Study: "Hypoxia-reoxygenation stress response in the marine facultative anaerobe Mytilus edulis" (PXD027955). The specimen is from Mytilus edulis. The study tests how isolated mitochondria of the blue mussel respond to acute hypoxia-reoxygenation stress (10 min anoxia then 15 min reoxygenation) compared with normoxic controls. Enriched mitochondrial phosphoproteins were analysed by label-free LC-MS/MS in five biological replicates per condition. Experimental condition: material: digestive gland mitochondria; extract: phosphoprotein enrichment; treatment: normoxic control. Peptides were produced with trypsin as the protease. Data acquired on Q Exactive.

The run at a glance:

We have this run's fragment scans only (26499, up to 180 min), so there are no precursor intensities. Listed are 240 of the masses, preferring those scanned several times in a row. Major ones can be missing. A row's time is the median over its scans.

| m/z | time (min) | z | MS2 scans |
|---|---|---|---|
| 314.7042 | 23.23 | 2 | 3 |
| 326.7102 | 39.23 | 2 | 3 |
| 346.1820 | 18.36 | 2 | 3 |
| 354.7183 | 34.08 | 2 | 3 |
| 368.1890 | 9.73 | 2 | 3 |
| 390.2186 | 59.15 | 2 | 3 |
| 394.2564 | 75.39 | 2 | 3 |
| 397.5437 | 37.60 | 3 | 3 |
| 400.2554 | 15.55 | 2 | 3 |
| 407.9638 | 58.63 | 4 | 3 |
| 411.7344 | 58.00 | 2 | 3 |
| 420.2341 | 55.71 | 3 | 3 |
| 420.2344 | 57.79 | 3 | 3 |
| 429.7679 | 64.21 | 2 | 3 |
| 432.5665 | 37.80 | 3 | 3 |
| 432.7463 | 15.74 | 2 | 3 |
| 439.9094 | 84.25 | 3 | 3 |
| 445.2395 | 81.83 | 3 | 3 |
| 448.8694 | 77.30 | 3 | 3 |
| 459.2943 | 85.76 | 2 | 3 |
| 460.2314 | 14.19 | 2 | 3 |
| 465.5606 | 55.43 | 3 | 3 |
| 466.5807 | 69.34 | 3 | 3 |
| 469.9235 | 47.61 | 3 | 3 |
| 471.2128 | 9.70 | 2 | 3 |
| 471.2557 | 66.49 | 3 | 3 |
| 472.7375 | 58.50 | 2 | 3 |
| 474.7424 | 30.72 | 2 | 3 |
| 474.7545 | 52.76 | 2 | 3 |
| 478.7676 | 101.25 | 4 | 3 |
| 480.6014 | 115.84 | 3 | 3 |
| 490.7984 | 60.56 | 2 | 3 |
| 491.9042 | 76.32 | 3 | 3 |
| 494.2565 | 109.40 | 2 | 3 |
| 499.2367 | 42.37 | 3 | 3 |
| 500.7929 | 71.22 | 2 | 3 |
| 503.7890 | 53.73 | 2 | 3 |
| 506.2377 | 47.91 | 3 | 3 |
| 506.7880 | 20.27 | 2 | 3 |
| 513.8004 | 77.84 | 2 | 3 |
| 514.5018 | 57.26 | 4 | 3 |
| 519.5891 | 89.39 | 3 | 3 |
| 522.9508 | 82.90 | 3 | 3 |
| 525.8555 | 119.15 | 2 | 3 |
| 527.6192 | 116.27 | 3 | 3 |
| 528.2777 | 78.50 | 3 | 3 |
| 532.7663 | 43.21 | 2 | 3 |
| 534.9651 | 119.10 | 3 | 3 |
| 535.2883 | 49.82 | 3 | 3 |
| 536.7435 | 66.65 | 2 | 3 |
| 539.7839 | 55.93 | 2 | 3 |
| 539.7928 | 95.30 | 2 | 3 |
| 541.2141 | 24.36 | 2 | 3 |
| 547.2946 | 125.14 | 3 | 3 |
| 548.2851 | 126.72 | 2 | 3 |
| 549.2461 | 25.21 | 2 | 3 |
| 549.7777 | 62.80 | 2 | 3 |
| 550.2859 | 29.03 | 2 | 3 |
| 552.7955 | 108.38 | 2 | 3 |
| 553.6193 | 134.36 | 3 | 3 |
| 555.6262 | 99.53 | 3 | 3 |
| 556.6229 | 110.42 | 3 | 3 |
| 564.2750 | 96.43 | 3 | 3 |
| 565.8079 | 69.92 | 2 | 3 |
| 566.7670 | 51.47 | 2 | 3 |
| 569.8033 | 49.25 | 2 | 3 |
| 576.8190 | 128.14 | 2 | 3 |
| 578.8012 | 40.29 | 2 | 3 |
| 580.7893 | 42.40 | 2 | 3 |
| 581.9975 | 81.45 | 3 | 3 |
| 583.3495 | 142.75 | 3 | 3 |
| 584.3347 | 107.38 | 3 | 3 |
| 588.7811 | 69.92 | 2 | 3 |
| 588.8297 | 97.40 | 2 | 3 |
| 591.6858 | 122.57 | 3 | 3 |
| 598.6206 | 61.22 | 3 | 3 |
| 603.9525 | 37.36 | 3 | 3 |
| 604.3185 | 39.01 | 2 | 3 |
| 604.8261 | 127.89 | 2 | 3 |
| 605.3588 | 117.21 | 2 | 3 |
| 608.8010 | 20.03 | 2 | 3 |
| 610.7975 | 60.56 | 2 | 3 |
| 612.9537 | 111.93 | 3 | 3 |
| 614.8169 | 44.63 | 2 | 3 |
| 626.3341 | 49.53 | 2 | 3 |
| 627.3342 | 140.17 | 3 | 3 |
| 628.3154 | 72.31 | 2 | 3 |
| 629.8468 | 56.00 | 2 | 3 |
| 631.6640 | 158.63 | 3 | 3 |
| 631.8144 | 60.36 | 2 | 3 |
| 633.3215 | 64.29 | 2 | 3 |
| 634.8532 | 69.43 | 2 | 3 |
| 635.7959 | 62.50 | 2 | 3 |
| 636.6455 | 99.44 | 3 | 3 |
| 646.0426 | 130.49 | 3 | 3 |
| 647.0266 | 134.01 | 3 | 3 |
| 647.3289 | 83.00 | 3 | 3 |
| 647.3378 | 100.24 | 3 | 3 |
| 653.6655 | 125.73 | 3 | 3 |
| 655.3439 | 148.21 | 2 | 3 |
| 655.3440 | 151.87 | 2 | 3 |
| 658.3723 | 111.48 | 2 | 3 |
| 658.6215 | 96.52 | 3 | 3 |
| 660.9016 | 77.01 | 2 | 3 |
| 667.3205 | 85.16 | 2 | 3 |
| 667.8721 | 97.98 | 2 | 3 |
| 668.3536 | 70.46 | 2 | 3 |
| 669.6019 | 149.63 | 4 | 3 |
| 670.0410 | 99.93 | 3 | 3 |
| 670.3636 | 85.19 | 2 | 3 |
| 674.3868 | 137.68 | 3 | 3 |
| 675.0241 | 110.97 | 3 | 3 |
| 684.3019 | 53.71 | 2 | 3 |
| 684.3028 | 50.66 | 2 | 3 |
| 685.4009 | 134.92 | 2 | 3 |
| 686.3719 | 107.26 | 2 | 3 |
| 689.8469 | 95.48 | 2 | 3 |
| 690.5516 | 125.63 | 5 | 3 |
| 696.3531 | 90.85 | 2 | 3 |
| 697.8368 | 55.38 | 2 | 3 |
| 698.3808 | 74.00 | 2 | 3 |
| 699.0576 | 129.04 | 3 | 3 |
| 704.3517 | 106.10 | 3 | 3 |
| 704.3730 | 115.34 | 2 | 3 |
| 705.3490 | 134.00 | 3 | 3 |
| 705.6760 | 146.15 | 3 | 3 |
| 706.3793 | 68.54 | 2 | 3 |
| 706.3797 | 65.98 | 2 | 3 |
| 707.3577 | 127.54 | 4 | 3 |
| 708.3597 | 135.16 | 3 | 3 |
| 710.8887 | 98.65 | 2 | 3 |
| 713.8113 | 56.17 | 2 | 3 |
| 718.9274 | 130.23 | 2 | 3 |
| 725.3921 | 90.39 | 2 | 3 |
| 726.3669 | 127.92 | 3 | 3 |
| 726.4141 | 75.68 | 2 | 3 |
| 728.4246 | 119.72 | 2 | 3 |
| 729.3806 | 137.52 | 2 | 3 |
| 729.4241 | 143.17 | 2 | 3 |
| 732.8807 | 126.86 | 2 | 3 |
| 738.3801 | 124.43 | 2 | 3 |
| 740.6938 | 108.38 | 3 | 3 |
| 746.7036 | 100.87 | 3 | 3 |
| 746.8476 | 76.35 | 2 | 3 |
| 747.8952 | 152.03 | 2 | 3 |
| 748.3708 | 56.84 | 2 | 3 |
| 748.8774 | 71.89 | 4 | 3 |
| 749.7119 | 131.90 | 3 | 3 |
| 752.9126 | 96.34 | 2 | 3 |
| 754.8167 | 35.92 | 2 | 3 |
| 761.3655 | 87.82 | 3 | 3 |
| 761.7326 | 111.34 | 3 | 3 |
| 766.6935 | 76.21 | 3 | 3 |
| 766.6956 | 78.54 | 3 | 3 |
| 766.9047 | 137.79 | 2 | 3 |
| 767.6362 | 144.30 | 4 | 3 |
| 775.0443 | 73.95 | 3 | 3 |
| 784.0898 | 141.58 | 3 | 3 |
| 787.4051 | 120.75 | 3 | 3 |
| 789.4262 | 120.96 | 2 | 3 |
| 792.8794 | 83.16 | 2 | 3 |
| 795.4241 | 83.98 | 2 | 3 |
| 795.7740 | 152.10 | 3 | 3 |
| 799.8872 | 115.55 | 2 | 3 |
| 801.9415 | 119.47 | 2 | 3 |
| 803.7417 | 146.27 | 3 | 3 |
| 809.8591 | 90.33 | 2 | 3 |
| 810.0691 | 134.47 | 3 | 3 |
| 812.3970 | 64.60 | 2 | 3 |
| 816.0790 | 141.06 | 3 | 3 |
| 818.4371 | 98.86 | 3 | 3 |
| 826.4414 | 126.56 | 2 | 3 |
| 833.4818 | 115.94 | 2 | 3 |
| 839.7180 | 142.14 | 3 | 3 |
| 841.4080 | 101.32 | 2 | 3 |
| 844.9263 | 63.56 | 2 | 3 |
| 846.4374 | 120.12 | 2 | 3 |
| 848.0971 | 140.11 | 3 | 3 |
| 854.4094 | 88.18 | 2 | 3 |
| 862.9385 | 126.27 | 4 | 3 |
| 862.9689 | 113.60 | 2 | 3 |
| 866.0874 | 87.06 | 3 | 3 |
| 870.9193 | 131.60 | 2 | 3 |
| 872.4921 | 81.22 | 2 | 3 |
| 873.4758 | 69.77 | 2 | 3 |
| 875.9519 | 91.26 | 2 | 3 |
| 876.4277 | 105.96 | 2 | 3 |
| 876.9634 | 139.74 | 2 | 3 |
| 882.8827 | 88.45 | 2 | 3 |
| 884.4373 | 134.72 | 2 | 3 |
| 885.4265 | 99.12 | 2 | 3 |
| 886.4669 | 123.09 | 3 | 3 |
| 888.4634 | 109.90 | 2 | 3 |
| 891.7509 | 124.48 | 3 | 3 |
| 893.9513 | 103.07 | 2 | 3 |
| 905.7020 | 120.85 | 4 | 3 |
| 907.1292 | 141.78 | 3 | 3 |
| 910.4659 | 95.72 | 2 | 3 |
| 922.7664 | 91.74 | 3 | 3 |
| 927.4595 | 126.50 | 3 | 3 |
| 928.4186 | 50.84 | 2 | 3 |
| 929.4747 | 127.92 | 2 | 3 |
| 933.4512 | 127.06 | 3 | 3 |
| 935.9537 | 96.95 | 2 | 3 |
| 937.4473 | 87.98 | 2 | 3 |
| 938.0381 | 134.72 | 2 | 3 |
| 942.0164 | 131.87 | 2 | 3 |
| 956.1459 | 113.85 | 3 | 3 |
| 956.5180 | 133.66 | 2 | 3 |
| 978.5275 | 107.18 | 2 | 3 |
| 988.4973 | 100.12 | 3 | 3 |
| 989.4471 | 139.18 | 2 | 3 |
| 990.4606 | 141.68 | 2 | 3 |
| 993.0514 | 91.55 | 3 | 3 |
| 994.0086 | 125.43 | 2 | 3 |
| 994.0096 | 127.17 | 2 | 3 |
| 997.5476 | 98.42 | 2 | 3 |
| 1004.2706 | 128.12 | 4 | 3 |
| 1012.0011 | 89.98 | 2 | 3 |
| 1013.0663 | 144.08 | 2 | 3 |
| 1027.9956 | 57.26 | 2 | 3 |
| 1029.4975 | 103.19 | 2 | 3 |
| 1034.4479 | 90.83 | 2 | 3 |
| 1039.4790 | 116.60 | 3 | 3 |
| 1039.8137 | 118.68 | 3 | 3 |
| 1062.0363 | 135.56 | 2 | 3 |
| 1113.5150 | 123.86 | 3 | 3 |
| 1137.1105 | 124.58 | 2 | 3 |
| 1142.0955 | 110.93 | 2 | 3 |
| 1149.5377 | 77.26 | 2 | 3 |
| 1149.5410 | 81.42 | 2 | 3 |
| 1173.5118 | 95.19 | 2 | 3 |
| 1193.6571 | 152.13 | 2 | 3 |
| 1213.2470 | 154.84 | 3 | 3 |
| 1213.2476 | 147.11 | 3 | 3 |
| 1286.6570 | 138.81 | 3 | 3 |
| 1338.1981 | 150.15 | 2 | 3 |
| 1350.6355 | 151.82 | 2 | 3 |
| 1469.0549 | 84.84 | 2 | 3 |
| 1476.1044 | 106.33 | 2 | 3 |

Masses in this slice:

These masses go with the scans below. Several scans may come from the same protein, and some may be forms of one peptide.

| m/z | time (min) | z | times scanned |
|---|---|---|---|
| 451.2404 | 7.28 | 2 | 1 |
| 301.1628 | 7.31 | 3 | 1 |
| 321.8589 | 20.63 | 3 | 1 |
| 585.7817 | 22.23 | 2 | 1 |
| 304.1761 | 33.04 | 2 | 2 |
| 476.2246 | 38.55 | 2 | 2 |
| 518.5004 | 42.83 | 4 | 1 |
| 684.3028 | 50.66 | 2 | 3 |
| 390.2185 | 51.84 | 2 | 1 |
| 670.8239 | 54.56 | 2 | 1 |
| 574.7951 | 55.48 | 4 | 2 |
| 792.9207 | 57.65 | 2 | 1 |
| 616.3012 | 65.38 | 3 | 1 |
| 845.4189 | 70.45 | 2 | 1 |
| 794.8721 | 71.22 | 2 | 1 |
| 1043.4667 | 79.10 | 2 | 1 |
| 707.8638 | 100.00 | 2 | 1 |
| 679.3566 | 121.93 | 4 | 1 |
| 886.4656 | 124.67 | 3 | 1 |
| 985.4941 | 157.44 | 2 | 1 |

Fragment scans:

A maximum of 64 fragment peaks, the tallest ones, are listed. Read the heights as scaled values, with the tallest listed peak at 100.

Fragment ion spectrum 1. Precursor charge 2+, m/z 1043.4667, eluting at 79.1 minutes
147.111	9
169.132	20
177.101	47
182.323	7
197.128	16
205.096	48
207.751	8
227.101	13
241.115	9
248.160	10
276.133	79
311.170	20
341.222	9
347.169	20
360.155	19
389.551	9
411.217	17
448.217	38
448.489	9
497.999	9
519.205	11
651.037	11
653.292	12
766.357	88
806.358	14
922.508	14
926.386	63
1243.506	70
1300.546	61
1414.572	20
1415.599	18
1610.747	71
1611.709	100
Top hit: GFAAEPVNGPGYC(cam)PEEYTK (0.99)
Labelled peaks: 766.357: y6; 276.133: b3; 1243.506: y10; 926.386: y7; 1300.546: y11; 205.096: b2; 177.101: a2; 1414.572: y12; 311.170: internal PVN; 169.132: internal PV-CO; 347.169: b4; 411.217: y3; 197.128: internal PV; 227.101: internal EP; 519.205: internal PEEY; 248.160: y2; 147.111: y1

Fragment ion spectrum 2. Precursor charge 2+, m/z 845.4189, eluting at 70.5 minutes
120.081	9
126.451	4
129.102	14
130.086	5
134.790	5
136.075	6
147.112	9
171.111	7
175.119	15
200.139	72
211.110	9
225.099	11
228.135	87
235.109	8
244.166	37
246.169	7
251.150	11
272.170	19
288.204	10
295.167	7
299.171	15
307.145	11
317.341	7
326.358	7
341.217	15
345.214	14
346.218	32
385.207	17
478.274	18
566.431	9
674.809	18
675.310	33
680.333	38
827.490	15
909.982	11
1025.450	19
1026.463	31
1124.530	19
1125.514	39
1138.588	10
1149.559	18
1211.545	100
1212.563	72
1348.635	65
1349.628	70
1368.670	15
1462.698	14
Top hit: NIIHSVTEDQFTER selected as M+1 (0.99)
Labelled peaks: 1211.545: y10; 228.135: b2; 200.139: a2; 1349.628: y11 iso1; 1348.635: y11; 680.333: y5; 675.310: y11^2 iso1; 1025.450: y8; 1124.530: y9; 674.809: y11^2; 478.274: b4; 1368.670: b12-NH3; 341.217: b3; 175.119: y1; 251.150: internal IH; 225.099: internal HS; 211.110: b2-NH3; 120.081: Imm-F

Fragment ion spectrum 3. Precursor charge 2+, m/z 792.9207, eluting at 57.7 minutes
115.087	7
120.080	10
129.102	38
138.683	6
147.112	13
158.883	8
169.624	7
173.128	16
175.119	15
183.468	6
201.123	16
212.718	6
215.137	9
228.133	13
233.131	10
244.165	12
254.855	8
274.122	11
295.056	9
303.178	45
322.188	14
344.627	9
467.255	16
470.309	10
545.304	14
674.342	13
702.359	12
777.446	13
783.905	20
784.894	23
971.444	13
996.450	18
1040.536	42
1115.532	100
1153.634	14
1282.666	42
Top hit: LSLRPSQEELEQR (0.99)
Labelled peaks: 1115.532: y9; 303.178: y2; 1040.536: b9; 1282.666: b11; 173.128: a2; 201.123: b2; 175.119: y1; 545.304: y4; 674.342: y5; 470.309: b4

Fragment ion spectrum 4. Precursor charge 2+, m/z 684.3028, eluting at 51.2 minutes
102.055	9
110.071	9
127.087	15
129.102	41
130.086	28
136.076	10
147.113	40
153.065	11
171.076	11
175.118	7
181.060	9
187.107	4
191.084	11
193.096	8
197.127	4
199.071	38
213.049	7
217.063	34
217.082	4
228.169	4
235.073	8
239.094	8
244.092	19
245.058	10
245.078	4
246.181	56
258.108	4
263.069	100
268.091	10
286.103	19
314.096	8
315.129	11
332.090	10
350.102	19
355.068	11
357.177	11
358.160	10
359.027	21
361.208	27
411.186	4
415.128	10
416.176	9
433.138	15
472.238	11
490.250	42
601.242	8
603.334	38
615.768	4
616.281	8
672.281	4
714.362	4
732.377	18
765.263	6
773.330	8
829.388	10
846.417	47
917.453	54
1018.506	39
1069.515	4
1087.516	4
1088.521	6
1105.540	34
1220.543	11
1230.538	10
Top hit: M(ox)DSTANEIEDVK (0.99)
Labelled peaks: 263.069: b2; 246.181: y2; 917.453: y8; 846.417: y7; 490.250: y4; 129.102: y1-H2O; 147.113: y1; 1018.506: y9; 603.334: y5; 199.071: b2-CH4SO; 1105.540: y10; 130.086: y1-NH3; 361.208: y3; 244.092: internal NE; 350.102: b3; 286.103: b3-CH4SO; 732.377: y6; 433.138: b4-H2O; 472.238: y4-H2O; 315.129: internal ANE; 357.177: internal NEI; 358.160: internal IED; 332.090: b3-H2O; 245.058: b2-H2O; 829.388: y7-NH3; 102.055: Imm-E; 416.176: internal TANE; 235.073: a2; 765.263: b7; 714.362: y6-H2O; 217.082: internal ED-CO; 245.078: internal ED; 1087.516: y10-H2O; 228.169: y2-H2O

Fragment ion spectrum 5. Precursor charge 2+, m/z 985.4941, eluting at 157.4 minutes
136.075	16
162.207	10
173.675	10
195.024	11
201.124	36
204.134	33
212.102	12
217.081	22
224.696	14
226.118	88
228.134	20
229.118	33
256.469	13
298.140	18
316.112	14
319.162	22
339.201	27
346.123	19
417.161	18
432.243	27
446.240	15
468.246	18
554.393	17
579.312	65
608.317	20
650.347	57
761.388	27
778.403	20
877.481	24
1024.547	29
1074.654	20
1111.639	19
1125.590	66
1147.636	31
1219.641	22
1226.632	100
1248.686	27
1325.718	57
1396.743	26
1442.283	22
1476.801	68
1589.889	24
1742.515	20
Top hit: DLSEEAVTTFVQAFLDGK (0.99)
Labelled peaks: 1226.632: y11; 1125.590: y10; 579.312: y5; 1325.718: y12; 650.347: y6; 201.124: a2; 204.134: y2; 229.118: b2; 1024.547: y9; 432.243: y4; 761.388: y7-NH3; 1396.743: y13; 877.481: y8; 217.081: internal SE; 319.162: y3; 778.403: y7; 228.134: internal VQ; 346.123: internal SEE; 298.140: b3-H2O; 417.161: internal SEEA; 446.240: internal FVQA

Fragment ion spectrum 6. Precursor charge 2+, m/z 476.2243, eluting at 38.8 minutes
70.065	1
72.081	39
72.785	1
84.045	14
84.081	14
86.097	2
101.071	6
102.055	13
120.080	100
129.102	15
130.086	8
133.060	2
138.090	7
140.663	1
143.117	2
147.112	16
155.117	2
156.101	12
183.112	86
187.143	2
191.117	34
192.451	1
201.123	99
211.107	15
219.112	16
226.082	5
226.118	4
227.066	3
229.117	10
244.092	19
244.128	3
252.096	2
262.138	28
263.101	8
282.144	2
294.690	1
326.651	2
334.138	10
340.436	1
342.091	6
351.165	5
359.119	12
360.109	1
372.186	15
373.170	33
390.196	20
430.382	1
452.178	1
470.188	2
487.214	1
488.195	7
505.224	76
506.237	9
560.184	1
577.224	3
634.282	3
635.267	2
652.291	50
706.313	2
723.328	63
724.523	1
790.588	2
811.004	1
Top hit: EVAFDQDK (0.99)
Labelled peaks: 120.080: Imm-F; 201.123: a2; 505.224: y4; 723.328: y6; 652.291: y5; 72.081: Imm-V; 191.117: internal AF-CO; 373.170: y3-NH3; 262.138: y2; 390.196: y3; 244.092: internal DQ; 219.112: internal AF; 147.112: y1; 211.107: b2-H2O; 129.102: y1-H2O; 372.186: y3-H2O; 84.045: Imm-E-H2O; 84.081: Imm-K-NH3; 102.055: a1; 359.119: internal DQD; 229.117: b2; 334.138: internal AFD; 130.086: y1-NH3; 263.101: internal FD; 488.195: y4-NH3; 101.071: Imm-Q; 244.128: y2-H2O; 634.282: y5-H2O; 326.651: y5^2; 282.144: b3-H2O; 635.267: y5-NH3; 487.214: y4-H2O

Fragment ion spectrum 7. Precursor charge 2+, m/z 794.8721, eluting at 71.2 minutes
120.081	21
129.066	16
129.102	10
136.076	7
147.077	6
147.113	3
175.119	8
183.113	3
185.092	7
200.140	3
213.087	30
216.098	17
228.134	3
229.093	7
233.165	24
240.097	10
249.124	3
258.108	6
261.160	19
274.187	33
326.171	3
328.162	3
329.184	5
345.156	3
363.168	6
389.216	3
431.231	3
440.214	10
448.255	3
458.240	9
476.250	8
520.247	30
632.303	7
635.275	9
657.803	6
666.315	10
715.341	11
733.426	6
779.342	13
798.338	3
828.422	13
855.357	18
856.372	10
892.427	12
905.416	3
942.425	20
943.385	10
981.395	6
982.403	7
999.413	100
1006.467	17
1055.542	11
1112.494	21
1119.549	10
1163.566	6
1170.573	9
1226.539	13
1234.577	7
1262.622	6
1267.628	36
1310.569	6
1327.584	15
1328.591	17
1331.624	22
Top hit: not identified

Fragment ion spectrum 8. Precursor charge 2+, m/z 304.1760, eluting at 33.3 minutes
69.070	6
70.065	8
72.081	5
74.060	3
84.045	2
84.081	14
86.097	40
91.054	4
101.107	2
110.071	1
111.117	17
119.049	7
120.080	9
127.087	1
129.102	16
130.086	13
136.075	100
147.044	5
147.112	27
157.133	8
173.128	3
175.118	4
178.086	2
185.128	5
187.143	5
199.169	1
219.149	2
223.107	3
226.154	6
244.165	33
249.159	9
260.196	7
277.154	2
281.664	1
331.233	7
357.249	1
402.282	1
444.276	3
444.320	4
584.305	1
Top hit: unassigned

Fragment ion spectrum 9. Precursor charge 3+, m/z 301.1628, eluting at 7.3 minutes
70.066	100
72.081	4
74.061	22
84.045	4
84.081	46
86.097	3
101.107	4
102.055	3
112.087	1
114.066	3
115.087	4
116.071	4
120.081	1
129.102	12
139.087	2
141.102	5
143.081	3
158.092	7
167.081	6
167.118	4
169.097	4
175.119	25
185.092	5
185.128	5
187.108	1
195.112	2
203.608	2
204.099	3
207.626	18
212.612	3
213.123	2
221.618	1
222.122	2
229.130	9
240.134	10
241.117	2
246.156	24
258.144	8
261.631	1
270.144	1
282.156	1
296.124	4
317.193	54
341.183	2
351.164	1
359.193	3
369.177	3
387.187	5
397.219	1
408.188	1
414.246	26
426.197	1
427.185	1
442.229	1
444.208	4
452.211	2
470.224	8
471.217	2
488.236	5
Top hit: KEETPAAR (0.99)
Labelled peaks: 70.066: Imm-P; 317.193: y3; 84.081: Imm-K-NH3; 414.246: y4; 175.119: y1; 246.156: y2; 74.061: Imm-T; 207.626: y4^2; 240.134: b2-H2O; 229.130: y2-NH3; 258.144: b2; 470.224: b4-H2O; 158.092: y1-NH3; 488.236: b4; 387.187: b3; 141.102: internal PA-CO; 185.092: b3-H2O^2; 169.097: internal PA; 115.087: internal AA-CO; 101.107: a1; 84.045: Imm-E-H2O; 143.081: internal AA; 369.177: b3-H2O; 102.055: Imm-E; 359.193: a3; 241.117: b2-NH3; 341.183: internal TPAA; 397.219: y4-NH3; 112.087: Imm-R-NH3; 270.144: internal TPA

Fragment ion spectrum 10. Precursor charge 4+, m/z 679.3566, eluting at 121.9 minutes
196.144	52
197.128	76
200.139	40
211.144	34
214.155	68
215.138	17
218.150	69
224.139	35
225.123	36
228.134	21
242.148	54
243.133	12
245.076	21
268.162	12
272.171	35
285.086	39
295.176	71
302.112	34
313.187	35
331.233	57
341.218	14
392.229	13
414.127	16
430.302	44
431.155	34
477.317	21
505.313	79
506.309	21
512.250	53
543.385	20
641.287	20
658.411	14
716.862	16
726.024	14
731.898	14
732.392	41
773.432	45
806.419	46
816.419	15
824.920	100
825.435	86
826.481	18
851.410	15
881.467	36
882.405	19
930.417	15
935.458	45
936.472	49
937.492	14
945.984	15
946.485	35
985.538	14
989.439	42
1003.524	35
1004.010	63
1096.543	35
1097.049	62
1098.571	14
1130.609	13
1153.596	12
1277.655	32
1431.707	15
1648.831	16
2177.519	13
Top hit: QLAPIWDELGEK(cam)FNDKDDIVIAK (0.85); or something else (0.15)
Labelled peaks: 824.920: y14^2; 505.313: b5-H2O; 295.176: b3-H2O; 218.150: y2; 214.155: a2; 1097.049: y18^2 iso1; 331.233: y3; 242.148: b2; 512.250: internal PIWD; 806.419: b7-H2O; 773.432: y7; 935.458: b8-H2O; 430.302: y4; 200.139: y2-H2O; 225.123: b2-NH3; 881.467: y15^2; 1096.543: y18^2; 224.139: b2-H2O; 313.187: b3; 211.144: internal PI; 302.112: internal WD; 431.155: internal WDE; 1277.655: y11; 245.076: internal DE; 641.287: internal PIWDE; 543.385: y5; 215.138: internal EL-CO; 1648.831: y14; 816.419: y14-NH3^2; 945.984: y16^2; 731.898: y12^2; 937.492: y16-NH3^2; 658.411: y6; 1130.609: y10; 392.229: b4-H2O; 243.133: internal EL

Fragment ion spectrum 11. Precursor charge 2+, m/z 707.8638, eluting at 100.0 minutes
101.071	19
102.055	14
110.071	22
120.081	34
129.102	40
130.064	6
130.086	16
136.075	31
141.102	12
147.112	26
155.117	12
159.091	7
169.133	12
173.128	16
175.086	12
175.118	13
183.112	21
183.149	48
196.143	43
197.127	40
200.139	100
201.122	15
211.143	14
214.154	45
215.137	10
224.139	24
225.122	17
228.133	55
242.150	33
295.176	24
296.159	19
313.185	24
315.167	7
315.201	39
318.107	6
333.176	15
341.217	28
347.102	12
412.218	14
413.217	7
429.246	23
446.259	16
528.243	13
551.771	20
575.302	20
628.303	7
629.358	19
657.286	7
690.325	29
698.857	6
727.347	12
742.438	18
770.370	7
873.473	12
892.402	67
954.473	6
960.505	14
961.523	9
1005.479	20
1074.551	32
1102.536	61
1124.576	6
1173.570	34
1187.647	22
Top hit: QLAPIW(ox)DELGEK (0.90)
Labelled peaks: 892.402: y7; 1102.536: y9; 214.154: a2; 129.102: y1-H2O; 1173.570: y10; 242.150: b2; 690.325: y6; 147.112: y1; 224.139: b2-H2O; 295.176: b3-H2O; 313.185: b3; 575.302: y5; 1005.479: y8; 551.771: y9^2; 101.071: a1; 296.159: b3-NH3; 225.122: b2-NH3; 446.259: y4; 130.086: y1-NH3; 333.176: y3; 102.055: Imm-E; 528.243: internal PIW(ox)D; 657.286: internal PIW(ox)DE; 315.167: y3-H2O; 159.091: Imm-W; 770.370: internal PIW(ox)DEL; 413.217: internal PIW(ox); 698.857: parent-H2O^2

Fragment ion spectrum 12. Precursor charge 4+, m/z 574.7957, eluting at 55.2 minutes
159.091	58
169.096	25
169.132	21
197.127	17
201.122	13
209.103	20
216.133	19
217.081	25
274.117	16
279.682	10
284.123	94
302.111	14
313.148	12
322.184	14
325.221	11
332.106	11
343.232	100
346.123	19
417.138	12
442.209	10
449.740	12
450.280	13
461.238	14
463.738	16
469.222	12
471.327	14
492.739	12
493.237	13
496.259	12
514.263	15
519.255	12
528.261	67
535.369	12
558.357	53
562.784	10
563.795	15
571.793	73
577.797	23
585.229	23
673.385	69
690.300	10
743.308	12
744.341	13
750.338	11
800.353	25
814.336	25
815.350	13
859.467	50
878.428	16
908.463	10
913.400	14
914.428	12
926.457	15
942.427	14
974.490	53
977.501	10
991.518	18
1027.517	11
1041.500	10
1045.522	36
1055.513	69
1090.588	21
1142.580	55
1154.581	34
Top hit: LKAHLM(ox)SEEVPADWDSKPVK (0.99)
Labelled peaks: 343.232: y3; 284.123: internal PAD; 571.793: y10^2; 1055.513: b9; 673.385: y6; 528.261: b9^2; 159.091: Imm-W; 1142.580: y10; 558.357: y5; 974.490: y8; 859.467: y7; 1045.522: y9; 1154.581: b10; 169.096: internal PA; 217.081: internal SE; 585.229: internal PADWD; 577.797: b10^2; 1090.588: b10-CH4SO; 169.132: internal VP-CO; 209.103: internal AH; 216.133: internal SK; 346.123: internal SEE; 991.518: b9-CH4SO; 197.127: internal VP; 274.117: internal DW-CO; 463.738: b8^2; 514.263: y9-H2O^2; 302.111: internal DW; 471.327: y4; 322.184: internal AHL; 450.280: b4; 469.222: internal AHLM(ox); 519.255: b9-H2O^2; 417.138: internal DWD; 1027.517: y9-H2O; 325.221: y3-H2O; 562.784: y10-H2O^2; 279.682: y5^2; 908.463: b8-H2O

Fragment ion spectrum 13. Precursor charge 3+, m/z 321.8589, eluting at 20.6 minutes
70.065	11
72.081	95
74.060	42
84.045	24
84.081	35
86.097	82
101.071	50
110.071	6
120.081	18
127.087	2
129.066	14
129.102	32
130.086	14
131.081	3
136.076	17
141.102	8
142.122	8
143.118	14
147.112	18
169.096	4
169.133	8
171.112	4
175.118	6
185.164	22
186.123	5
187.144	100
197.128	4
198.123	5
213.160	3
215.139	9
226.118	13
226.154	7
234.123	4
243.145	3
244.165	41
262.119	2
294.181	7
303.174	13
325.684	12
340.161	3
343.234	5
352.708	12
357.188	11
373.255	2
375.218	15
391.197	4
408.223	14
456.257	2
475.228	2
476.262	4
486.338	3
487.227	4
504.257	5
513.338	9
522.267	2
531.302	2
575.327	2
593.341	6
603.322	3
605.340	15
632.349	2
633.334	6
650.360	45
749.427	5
Top hit: TLVGK(cam)NFK (0.90)
Labelled peaks: 187.144: a2; 72.081: Imm-V; 86.097: Imm-L/I; 650.360: y5; 74.060: y1^2; 84.081: Imm-K-NH3; 129.102: y1-H2O; 185.164: internal LV-CO; 147.112: y1; 120.081: Imm-F; 375.218: y6^2; 408.223: y3; 130.086: y1-NH3; 325.684: y5^2; 357.188: internal GK(cam)N; 215.139: b2; 294.181: y2; 593.341: y4; 633.334: y5-NH3; 504.257: internal GK(cam)NF; 749.427: y6; 234.123: internal NF-CO; 197.128: b2-H2O; 391.197: y3-NH3; 213.160: internal LV; 243.145: internal GK(cam); 456.257: internal VGK(cam)N; 262.119: internal NF; 575.327: y4-H2O

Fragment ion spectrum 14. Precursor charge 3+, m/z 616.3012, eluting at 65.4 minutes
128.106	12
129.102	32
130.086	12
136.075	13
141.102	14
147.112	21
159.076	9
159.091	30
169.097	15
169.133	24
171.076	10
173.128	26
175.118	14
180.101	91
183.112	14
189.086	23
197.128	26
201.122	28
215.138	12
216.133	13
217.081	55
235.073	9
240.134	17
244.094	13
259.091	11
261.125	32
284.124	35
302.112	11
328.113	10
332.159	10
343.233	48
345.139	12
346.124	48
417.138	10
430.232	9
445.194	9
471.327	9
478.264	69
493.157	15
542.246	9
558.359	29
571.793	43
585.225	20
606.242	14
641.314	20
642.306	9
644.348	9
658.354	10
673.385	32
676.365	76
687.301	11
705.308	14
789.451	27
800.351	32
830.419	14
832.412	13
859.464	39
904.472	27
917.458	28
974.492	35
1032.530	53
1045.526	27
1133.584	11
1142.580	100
Relative to scan 12, the neutral mass is about 449.27 Da lighter. Shared peaks include scan 12's y4, y5, y6, y7, y8, y9, y10 and y10^2. Shifted by that mass: scan 12's b9 to 606.242 (b5 here), b10 to 705.308 (b6 here).
Top hit: LM(ox)SEEVPADWDSKPVK (0.99)
Labelled peaks: 1142.580: y10; 346.124: internal SEE; 343.233: y3; 571.793: y10^2; 859.464: y7; 974.492: y8; 284.124: internal PAD; 129.102: y1-H2O; 673.385: y6; 261.125: b2; 159.091: Imm-W; 558.359: y5; 1045.526: y9; 197.128: b2-CH4SO; 147.112: y1; 585.225: internal PADWD; 641.314: b6-CH4SO; 493.157: internal M(ox)SEE; 705.308: b6; 606.242: b5; 130.086: y1-NH3; 687.301: b6-H2O; 328.113: internal SEE-H2O; 417.138: internal DWD; 445.194: internal SEEV; 471.327: y4; 430.232: y7^2; 542.246: b5-CH4SO

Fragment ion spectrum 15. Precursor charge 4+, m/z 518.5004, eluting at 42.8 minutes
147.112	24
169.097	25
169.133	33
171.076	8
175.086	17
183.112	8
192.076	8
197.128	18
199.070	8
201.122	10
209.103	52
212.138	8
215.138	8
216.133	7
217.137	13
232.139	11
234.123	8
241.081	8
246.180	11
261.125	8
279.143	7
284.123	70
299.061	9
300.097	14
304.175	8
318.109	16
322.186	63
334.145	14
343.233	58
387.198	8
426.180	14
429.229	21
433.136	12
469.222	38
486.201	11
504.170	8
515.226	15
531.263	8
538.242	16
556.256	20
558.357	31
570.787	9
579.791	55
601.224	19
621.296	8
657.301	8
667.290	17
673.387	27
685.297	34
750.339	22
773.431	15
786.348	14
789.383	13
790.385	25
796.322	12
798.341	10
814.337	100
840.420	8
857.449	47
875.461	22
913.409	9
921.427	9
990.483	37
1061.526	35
Against scan 14, this peptide measures about 224.09 Da heavier. Shared peaks include that scan's y1, y3, y5 and y6.
Top hit: AHLM(ox)SEEVPADW(ox)DSKPVK (0.90)
Labelled peaks: 814.337: b7; 284.123: internal PAD; 322.186: b3; 343.233: y3; 579.791: y10^2; 209.103: b2; 857.449: y7-H2O; 469.222: b4; 990.483: y8; 1061.526: y9; 685.297: b6; 169.133: internal VP-CO; 558.357: y5; 673.387: y6; 169.097: internal PA; 147.112: y1; 750.339: b7-CH4SO; 875.461: y7; 429.229: y7-H2O^2; 556.256: b5; 601.224: internal PADW(ox)D; 197.128: internal VP; 667.290: b6-H2O; 318.109: internal DW(ox); 538.242: b5-H2O; 786.348: a7; 334.145: b6-H2O^2; 433.136: internal DW(ox)D; 796.322: b7-H2O; 246.180: y2; 570.787: y10-H2O^2; 913.409: b8; 504.170: internal ADW(ox)D; 621.296: b6-CH4SO; 531.263: y9^2; 261.125: internal LM(ox); 657.301: a6; 304.175: b3-H2O; 216.133: internal SK

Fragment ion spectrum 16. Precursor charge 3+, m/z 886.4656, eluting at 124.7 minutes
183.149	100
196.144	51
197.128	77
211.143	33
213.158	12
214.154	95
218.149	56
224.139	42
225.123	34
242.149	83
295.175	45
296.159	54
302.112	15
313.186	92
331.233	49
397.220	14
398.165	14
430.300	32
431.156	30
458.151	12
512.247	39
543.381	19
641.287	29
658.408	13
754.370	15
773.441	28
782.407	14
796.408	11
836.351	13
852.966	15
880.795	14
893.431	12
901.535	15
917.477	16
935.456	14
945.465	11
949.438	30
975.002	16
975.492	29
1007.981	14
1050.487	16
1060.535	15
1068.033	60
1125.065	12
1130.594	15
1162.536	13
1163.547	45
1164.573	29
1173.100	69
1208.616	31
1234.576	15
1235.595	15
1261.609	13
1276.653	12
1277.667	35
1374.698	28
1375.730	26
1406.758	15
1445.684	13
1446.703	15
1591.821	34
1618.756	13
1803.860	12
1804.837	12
Compared with scan 10, this peptide measures about 57.02 Da lighter. Shared peaks include that scan's y2, y3, y4, y5, y6, y7, y10 and y11. Moved by the same mass, divided by the ion's charge: scan 10's y14 to 1591.821, y14^2 to 796.408, y15^2 to 852.966, y16^2 to 917.477, y18^2 to 1068.033.
Top hit: QLAPIWDELGEKFNDKDDIVIAK (0.99)
Labelled peaks: 183.149: internal PI-CO; 214.154: a2; 313.186: b3; 242.149: b2; 1173.100: y20^2; 1068.033: y18^2; 218.149: y2; 296.159: b3-NH3; 331.233: y3; 295.175: b3-H2O; 224.139: b2-H2O; 512.247: internal PIWD; 1277.667: y11; 225.123: b2-NH3; 1591.821: y14; 211.143: internal PI; 430.300: y4; 1208.616: y21^2; 431.156: internal WDE; 641.287: internal PIWDE; 1164.573: y20-NH3^2; 773.441: y7; 543.381: y5; 975.002: y17^2; 917.477: y16^2; 754.370: internal PIWDEL; 302.112: internal WD; 852.966: y15^2; 901.535: y8; 1130.594: y10; 1235.595: b11-NH3; 880.795: parent-NH3^3; 935.456: b8-H2O; 397.220: internal PIW; 782.407: y20^3; 658.408: y6; 213.158: internal IV; 796.408: y14^2

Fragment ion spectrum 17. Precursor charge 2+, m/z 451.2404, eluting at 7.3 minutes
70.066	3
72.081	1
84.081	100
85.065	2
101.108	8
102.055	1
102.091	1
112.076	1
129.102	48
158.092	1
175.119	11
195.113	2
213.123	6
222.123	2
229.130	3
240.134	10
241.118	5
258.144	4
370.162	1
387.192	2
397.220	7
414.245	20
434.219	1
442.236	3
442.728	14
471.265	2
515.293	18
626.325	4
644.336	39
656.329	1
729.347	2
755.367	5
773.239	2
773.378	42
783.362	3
The same neutral mass as scan 9, in a different charge state and at about the same time. Shared peaks include that scan's b2, y1 and y4.
Top hit: KEETPAAR (0.99)
Labelled peaks: 84.081: Imm-K-NH3; 773.378: y7; 644.336: y6; 414.245: y4; 515.293: y5; 442.728: parent-NH3^2; 175.119: y1; 240.134: b2-H2O; 101.108: a1; 397.220: y4-NH3; 755.367: y7-H2O; 241.118: b2-NH3; 626.325: y6-H2O; 258.144: b2; 229.130: y2-NH3; 442.236: parent-H2O^2; 70.066: Imm-P; 158.092: y1-NH3; 370.162: b3-NH3; 102.055: Imm-E; 656.329: b6

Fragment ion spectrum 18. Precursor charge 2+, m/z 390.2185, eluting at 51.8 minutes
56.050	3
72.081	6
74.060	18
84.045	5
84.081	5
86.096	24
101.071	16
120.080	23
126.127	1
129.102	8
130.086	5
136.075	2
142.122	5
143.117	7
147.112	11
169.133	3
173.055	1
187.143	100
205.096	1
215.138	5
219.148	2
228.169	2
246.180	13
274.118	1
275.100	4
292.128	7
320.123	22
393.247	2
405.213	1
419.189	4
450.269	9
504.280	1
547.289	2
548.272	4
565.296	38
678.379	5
Top hit: TLDGFVK (0.99)
Labelled peaks: 187.143: a2; 565.296: y5; 86.096: Imm-L/I; 120.080: Imm-F; 320.123: internal DGF; 74.060: a1; 246.180: y2; 147.112: y1; 450.269: y4; 129.102: y1-H2O; 72.081: Imm-V; 678.379: y6; 215.138: b2; 130.086: y1-NH3; 84.081: Imm-K-NH3; 548.272: y5-NH3; 419.189: internal DGFV; 547.289: y5-H2O; 228.169: y2-H2O; 393.247: y3; 173.055: internal DG; 205.096: internal GF

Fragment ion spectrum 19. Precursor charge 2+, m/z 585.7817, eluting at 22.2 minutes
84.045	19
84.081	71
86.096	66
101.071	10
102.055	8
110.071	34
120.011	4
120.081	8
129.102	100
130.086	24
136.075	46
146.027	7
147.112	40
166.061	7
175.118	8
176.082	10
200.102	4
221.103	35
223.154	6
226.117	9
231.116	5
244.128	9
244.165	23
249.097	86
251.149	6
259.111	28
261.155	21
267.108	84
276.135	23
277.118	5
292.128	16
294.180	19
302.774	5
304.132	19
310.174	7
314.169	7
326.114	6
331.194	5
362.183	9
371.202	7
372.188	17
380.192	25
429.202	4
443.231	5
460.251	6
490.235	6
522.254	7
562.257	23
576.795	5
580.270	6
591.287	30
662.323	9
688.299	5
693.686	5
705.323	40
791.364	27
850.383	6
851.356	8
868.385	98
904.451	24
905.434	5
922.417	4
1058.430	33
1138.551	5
Top hit: EHIEAMAQNK (0.99)
Labelled peaks: 129.102: y1-H2O; 249.097: b2-H2O; 267.108: b2; 84.081: Imm-K-NH3; 86.096: Imm-L/I; 147.112: y1; 110.071: Imm-H; 591.287: y5; 791.364: y7; 380.192: b3; 904.451: y8; 130.086: y1-NH3; 562.257: b5-H2O; 261.155: y2; 84.045: Imm-E-H2O; 372.188: y3-NH3; 101.071: Imm-Q; 362.183: b3-H2O; 662.323: y6; 244.128: y2-NH3; 102.055: a1; 371.202: y3-H2O; 314.169: internal IEA; 580.270: b5; 251.149: internal HI; 223.154: internal HI-CO; 460.251: y4; 200.102: internal AQ

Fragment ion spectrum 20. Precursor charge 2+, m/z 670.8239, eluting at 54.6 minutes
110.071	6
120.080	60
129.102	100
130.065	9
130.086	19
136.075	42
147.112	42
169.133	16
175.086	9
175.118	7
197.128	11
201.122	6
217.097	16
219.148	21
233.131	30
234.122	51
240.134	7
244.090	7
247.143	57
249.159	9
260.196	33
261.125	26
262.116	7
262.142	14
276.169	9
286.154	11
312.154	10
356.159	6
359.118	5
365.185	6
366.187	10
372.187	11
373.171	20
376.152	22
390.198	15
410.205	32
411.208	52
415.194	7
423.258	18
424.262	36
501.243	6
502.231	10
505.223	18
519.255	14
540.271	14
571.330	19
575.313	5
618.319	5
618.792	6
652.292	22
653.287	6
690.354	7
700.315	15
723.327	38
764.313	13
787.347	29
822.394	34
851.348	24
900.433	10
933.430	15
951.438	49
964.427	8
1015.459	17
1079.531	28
Relative to scan 6, the neutral mass is about 389.20 Da heavier. Shared peaks include that scan's y1, y2, y3, y4, y5 and y6. Shifted by that mass: that scan's b2 to 618.319 (b5 here).
Top hit: NFKEVAFDQDK (0.90)
Labelled peaks: 129.102: y1-H2O; 120.080: Imm-F; 234.122: a2; 951.438: y8; 147.112: y1; 723.327: y6; 822.394: y7; 410.205: b7-NH3^2; 652.292: y5; 373.171: y3-NH3; 130.086: y1-NH3; 505.223: y4; 390.198: y3; 262.142: y2; 519.255: b4; 372.187: y3-H2O; 502.231: b4-NH3; 276.169: internal FK; 262.116: b2; 244.090: internal DQ; 501.243: b4-H2O; 618.319: b5; 359.118: internal DQD

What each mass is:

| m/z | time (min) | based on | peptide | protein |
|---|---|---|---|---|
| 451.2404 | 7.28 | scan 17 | KEETPAAR | Protein disulfide-isomerase (A0A8S3TYR7) |
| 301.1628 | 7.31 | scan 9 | KEETPAAR | Protein disulfide-isomerase (A0A8S3TYR7) |
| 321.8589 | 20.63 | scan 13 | TLVGK(cam)NFK | Protein disulfide-isomerase (A0A8S3TYR7) |
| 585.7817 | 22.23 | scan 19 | EHIEAMAQNK | Beta-hexosaminidase (A0A8S3UT24) |
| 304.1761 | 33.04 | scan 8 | unassigned | - |
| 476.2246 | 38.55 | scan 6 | EVAFDQDK | Protein disulfide-isomerase (A0A8S3TYR7) |
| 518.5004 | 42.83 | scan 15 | AHLM(ox)SEEVPADW(ox)DSKPVK | Protein disulfide-isomerase (A0A8S3TYR7) |
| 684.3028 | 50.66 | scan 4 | M(ox)DSTANEIEDVK | Protein disulfide-isomerase (A0A8S3TYR7) |
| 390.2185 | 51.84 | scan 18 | TLDGFVK | Protein disulfide-isomerase (A0A8S3TYR7) |
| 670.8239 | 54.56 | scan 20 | NFKEVAFDQDK | Protein disulfide-isomerase (A0A8S3TYR7) |
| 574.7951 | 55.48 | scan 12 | LKAHLM(ox)SEEVPADWDSKPVK | Protein disulfide-isomerase (A0A8S3TYR7) |
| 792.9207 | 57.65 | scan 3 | LSLRPSQEELEQR | Phosphatase and actin regulator (A0A8S3Q2Z7) |
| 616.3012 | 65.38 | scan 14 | LM(ox)SEEVPADWDSKPVK | Protein disulfide-isomerase (A0A8S3TYR7) |
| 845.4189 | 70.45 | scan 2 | NIIHSVTEDQFTER selected as M+1 | Phosphatase and actin regulator (A0A8S3Q2Z7) |
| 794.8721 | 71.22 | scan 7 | unassigned | - |
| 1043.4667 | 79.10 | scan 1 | GFAAEPVNGPGYC(cam)PEEYTK | Beta-hexosaminidase (A0A8S3UT24) |
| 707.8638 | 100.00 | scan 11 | QLAPIW(ox)DELGEK | Protein disulfide-isomerase (A0A8S3TYR7) |
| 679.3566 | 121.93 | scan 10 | QLAPIWDELGEK(cam)FNDKDDIVIAK | Protein disulfide-isomerase (A0A8S3TYR7) |
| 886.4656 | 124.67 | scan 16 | QLAPIWDELGEKFNDKDDIVIAK | Protein disulfide-isomerase (A0A8S3TYR7) |
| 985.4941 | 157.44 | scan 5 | DLSEEAVTTFVQAFLDGK | Protein disulfide-isomerase (A0A8S3TYR7) |

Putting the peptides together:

- Scans 1 and 19: 2 peptides of Beta-hexosaminidase (MEDL_60357, A0A8S3UT24). These scans cover residues 192-201 and 512-530 of its 531 residues.
- Scans 2 and 3: 2 peptides of Phosphatase and actin regulator (MEDL_6413, A0A8S3Q2Z7). These scans cover residues 465-478 and 490-502 of its 603 residues.
- Scans 4, 5, 6, 9, 10, 11, 12, 13, 14, 15, 16, 17, 18 and 20: 12 peptides of Protein disulfide-isomerase (MEDL_49254, A0A8S3TYR7). These scans cover residues 305-312, 329-382, 398-432 and 457-463 of its 497 residues.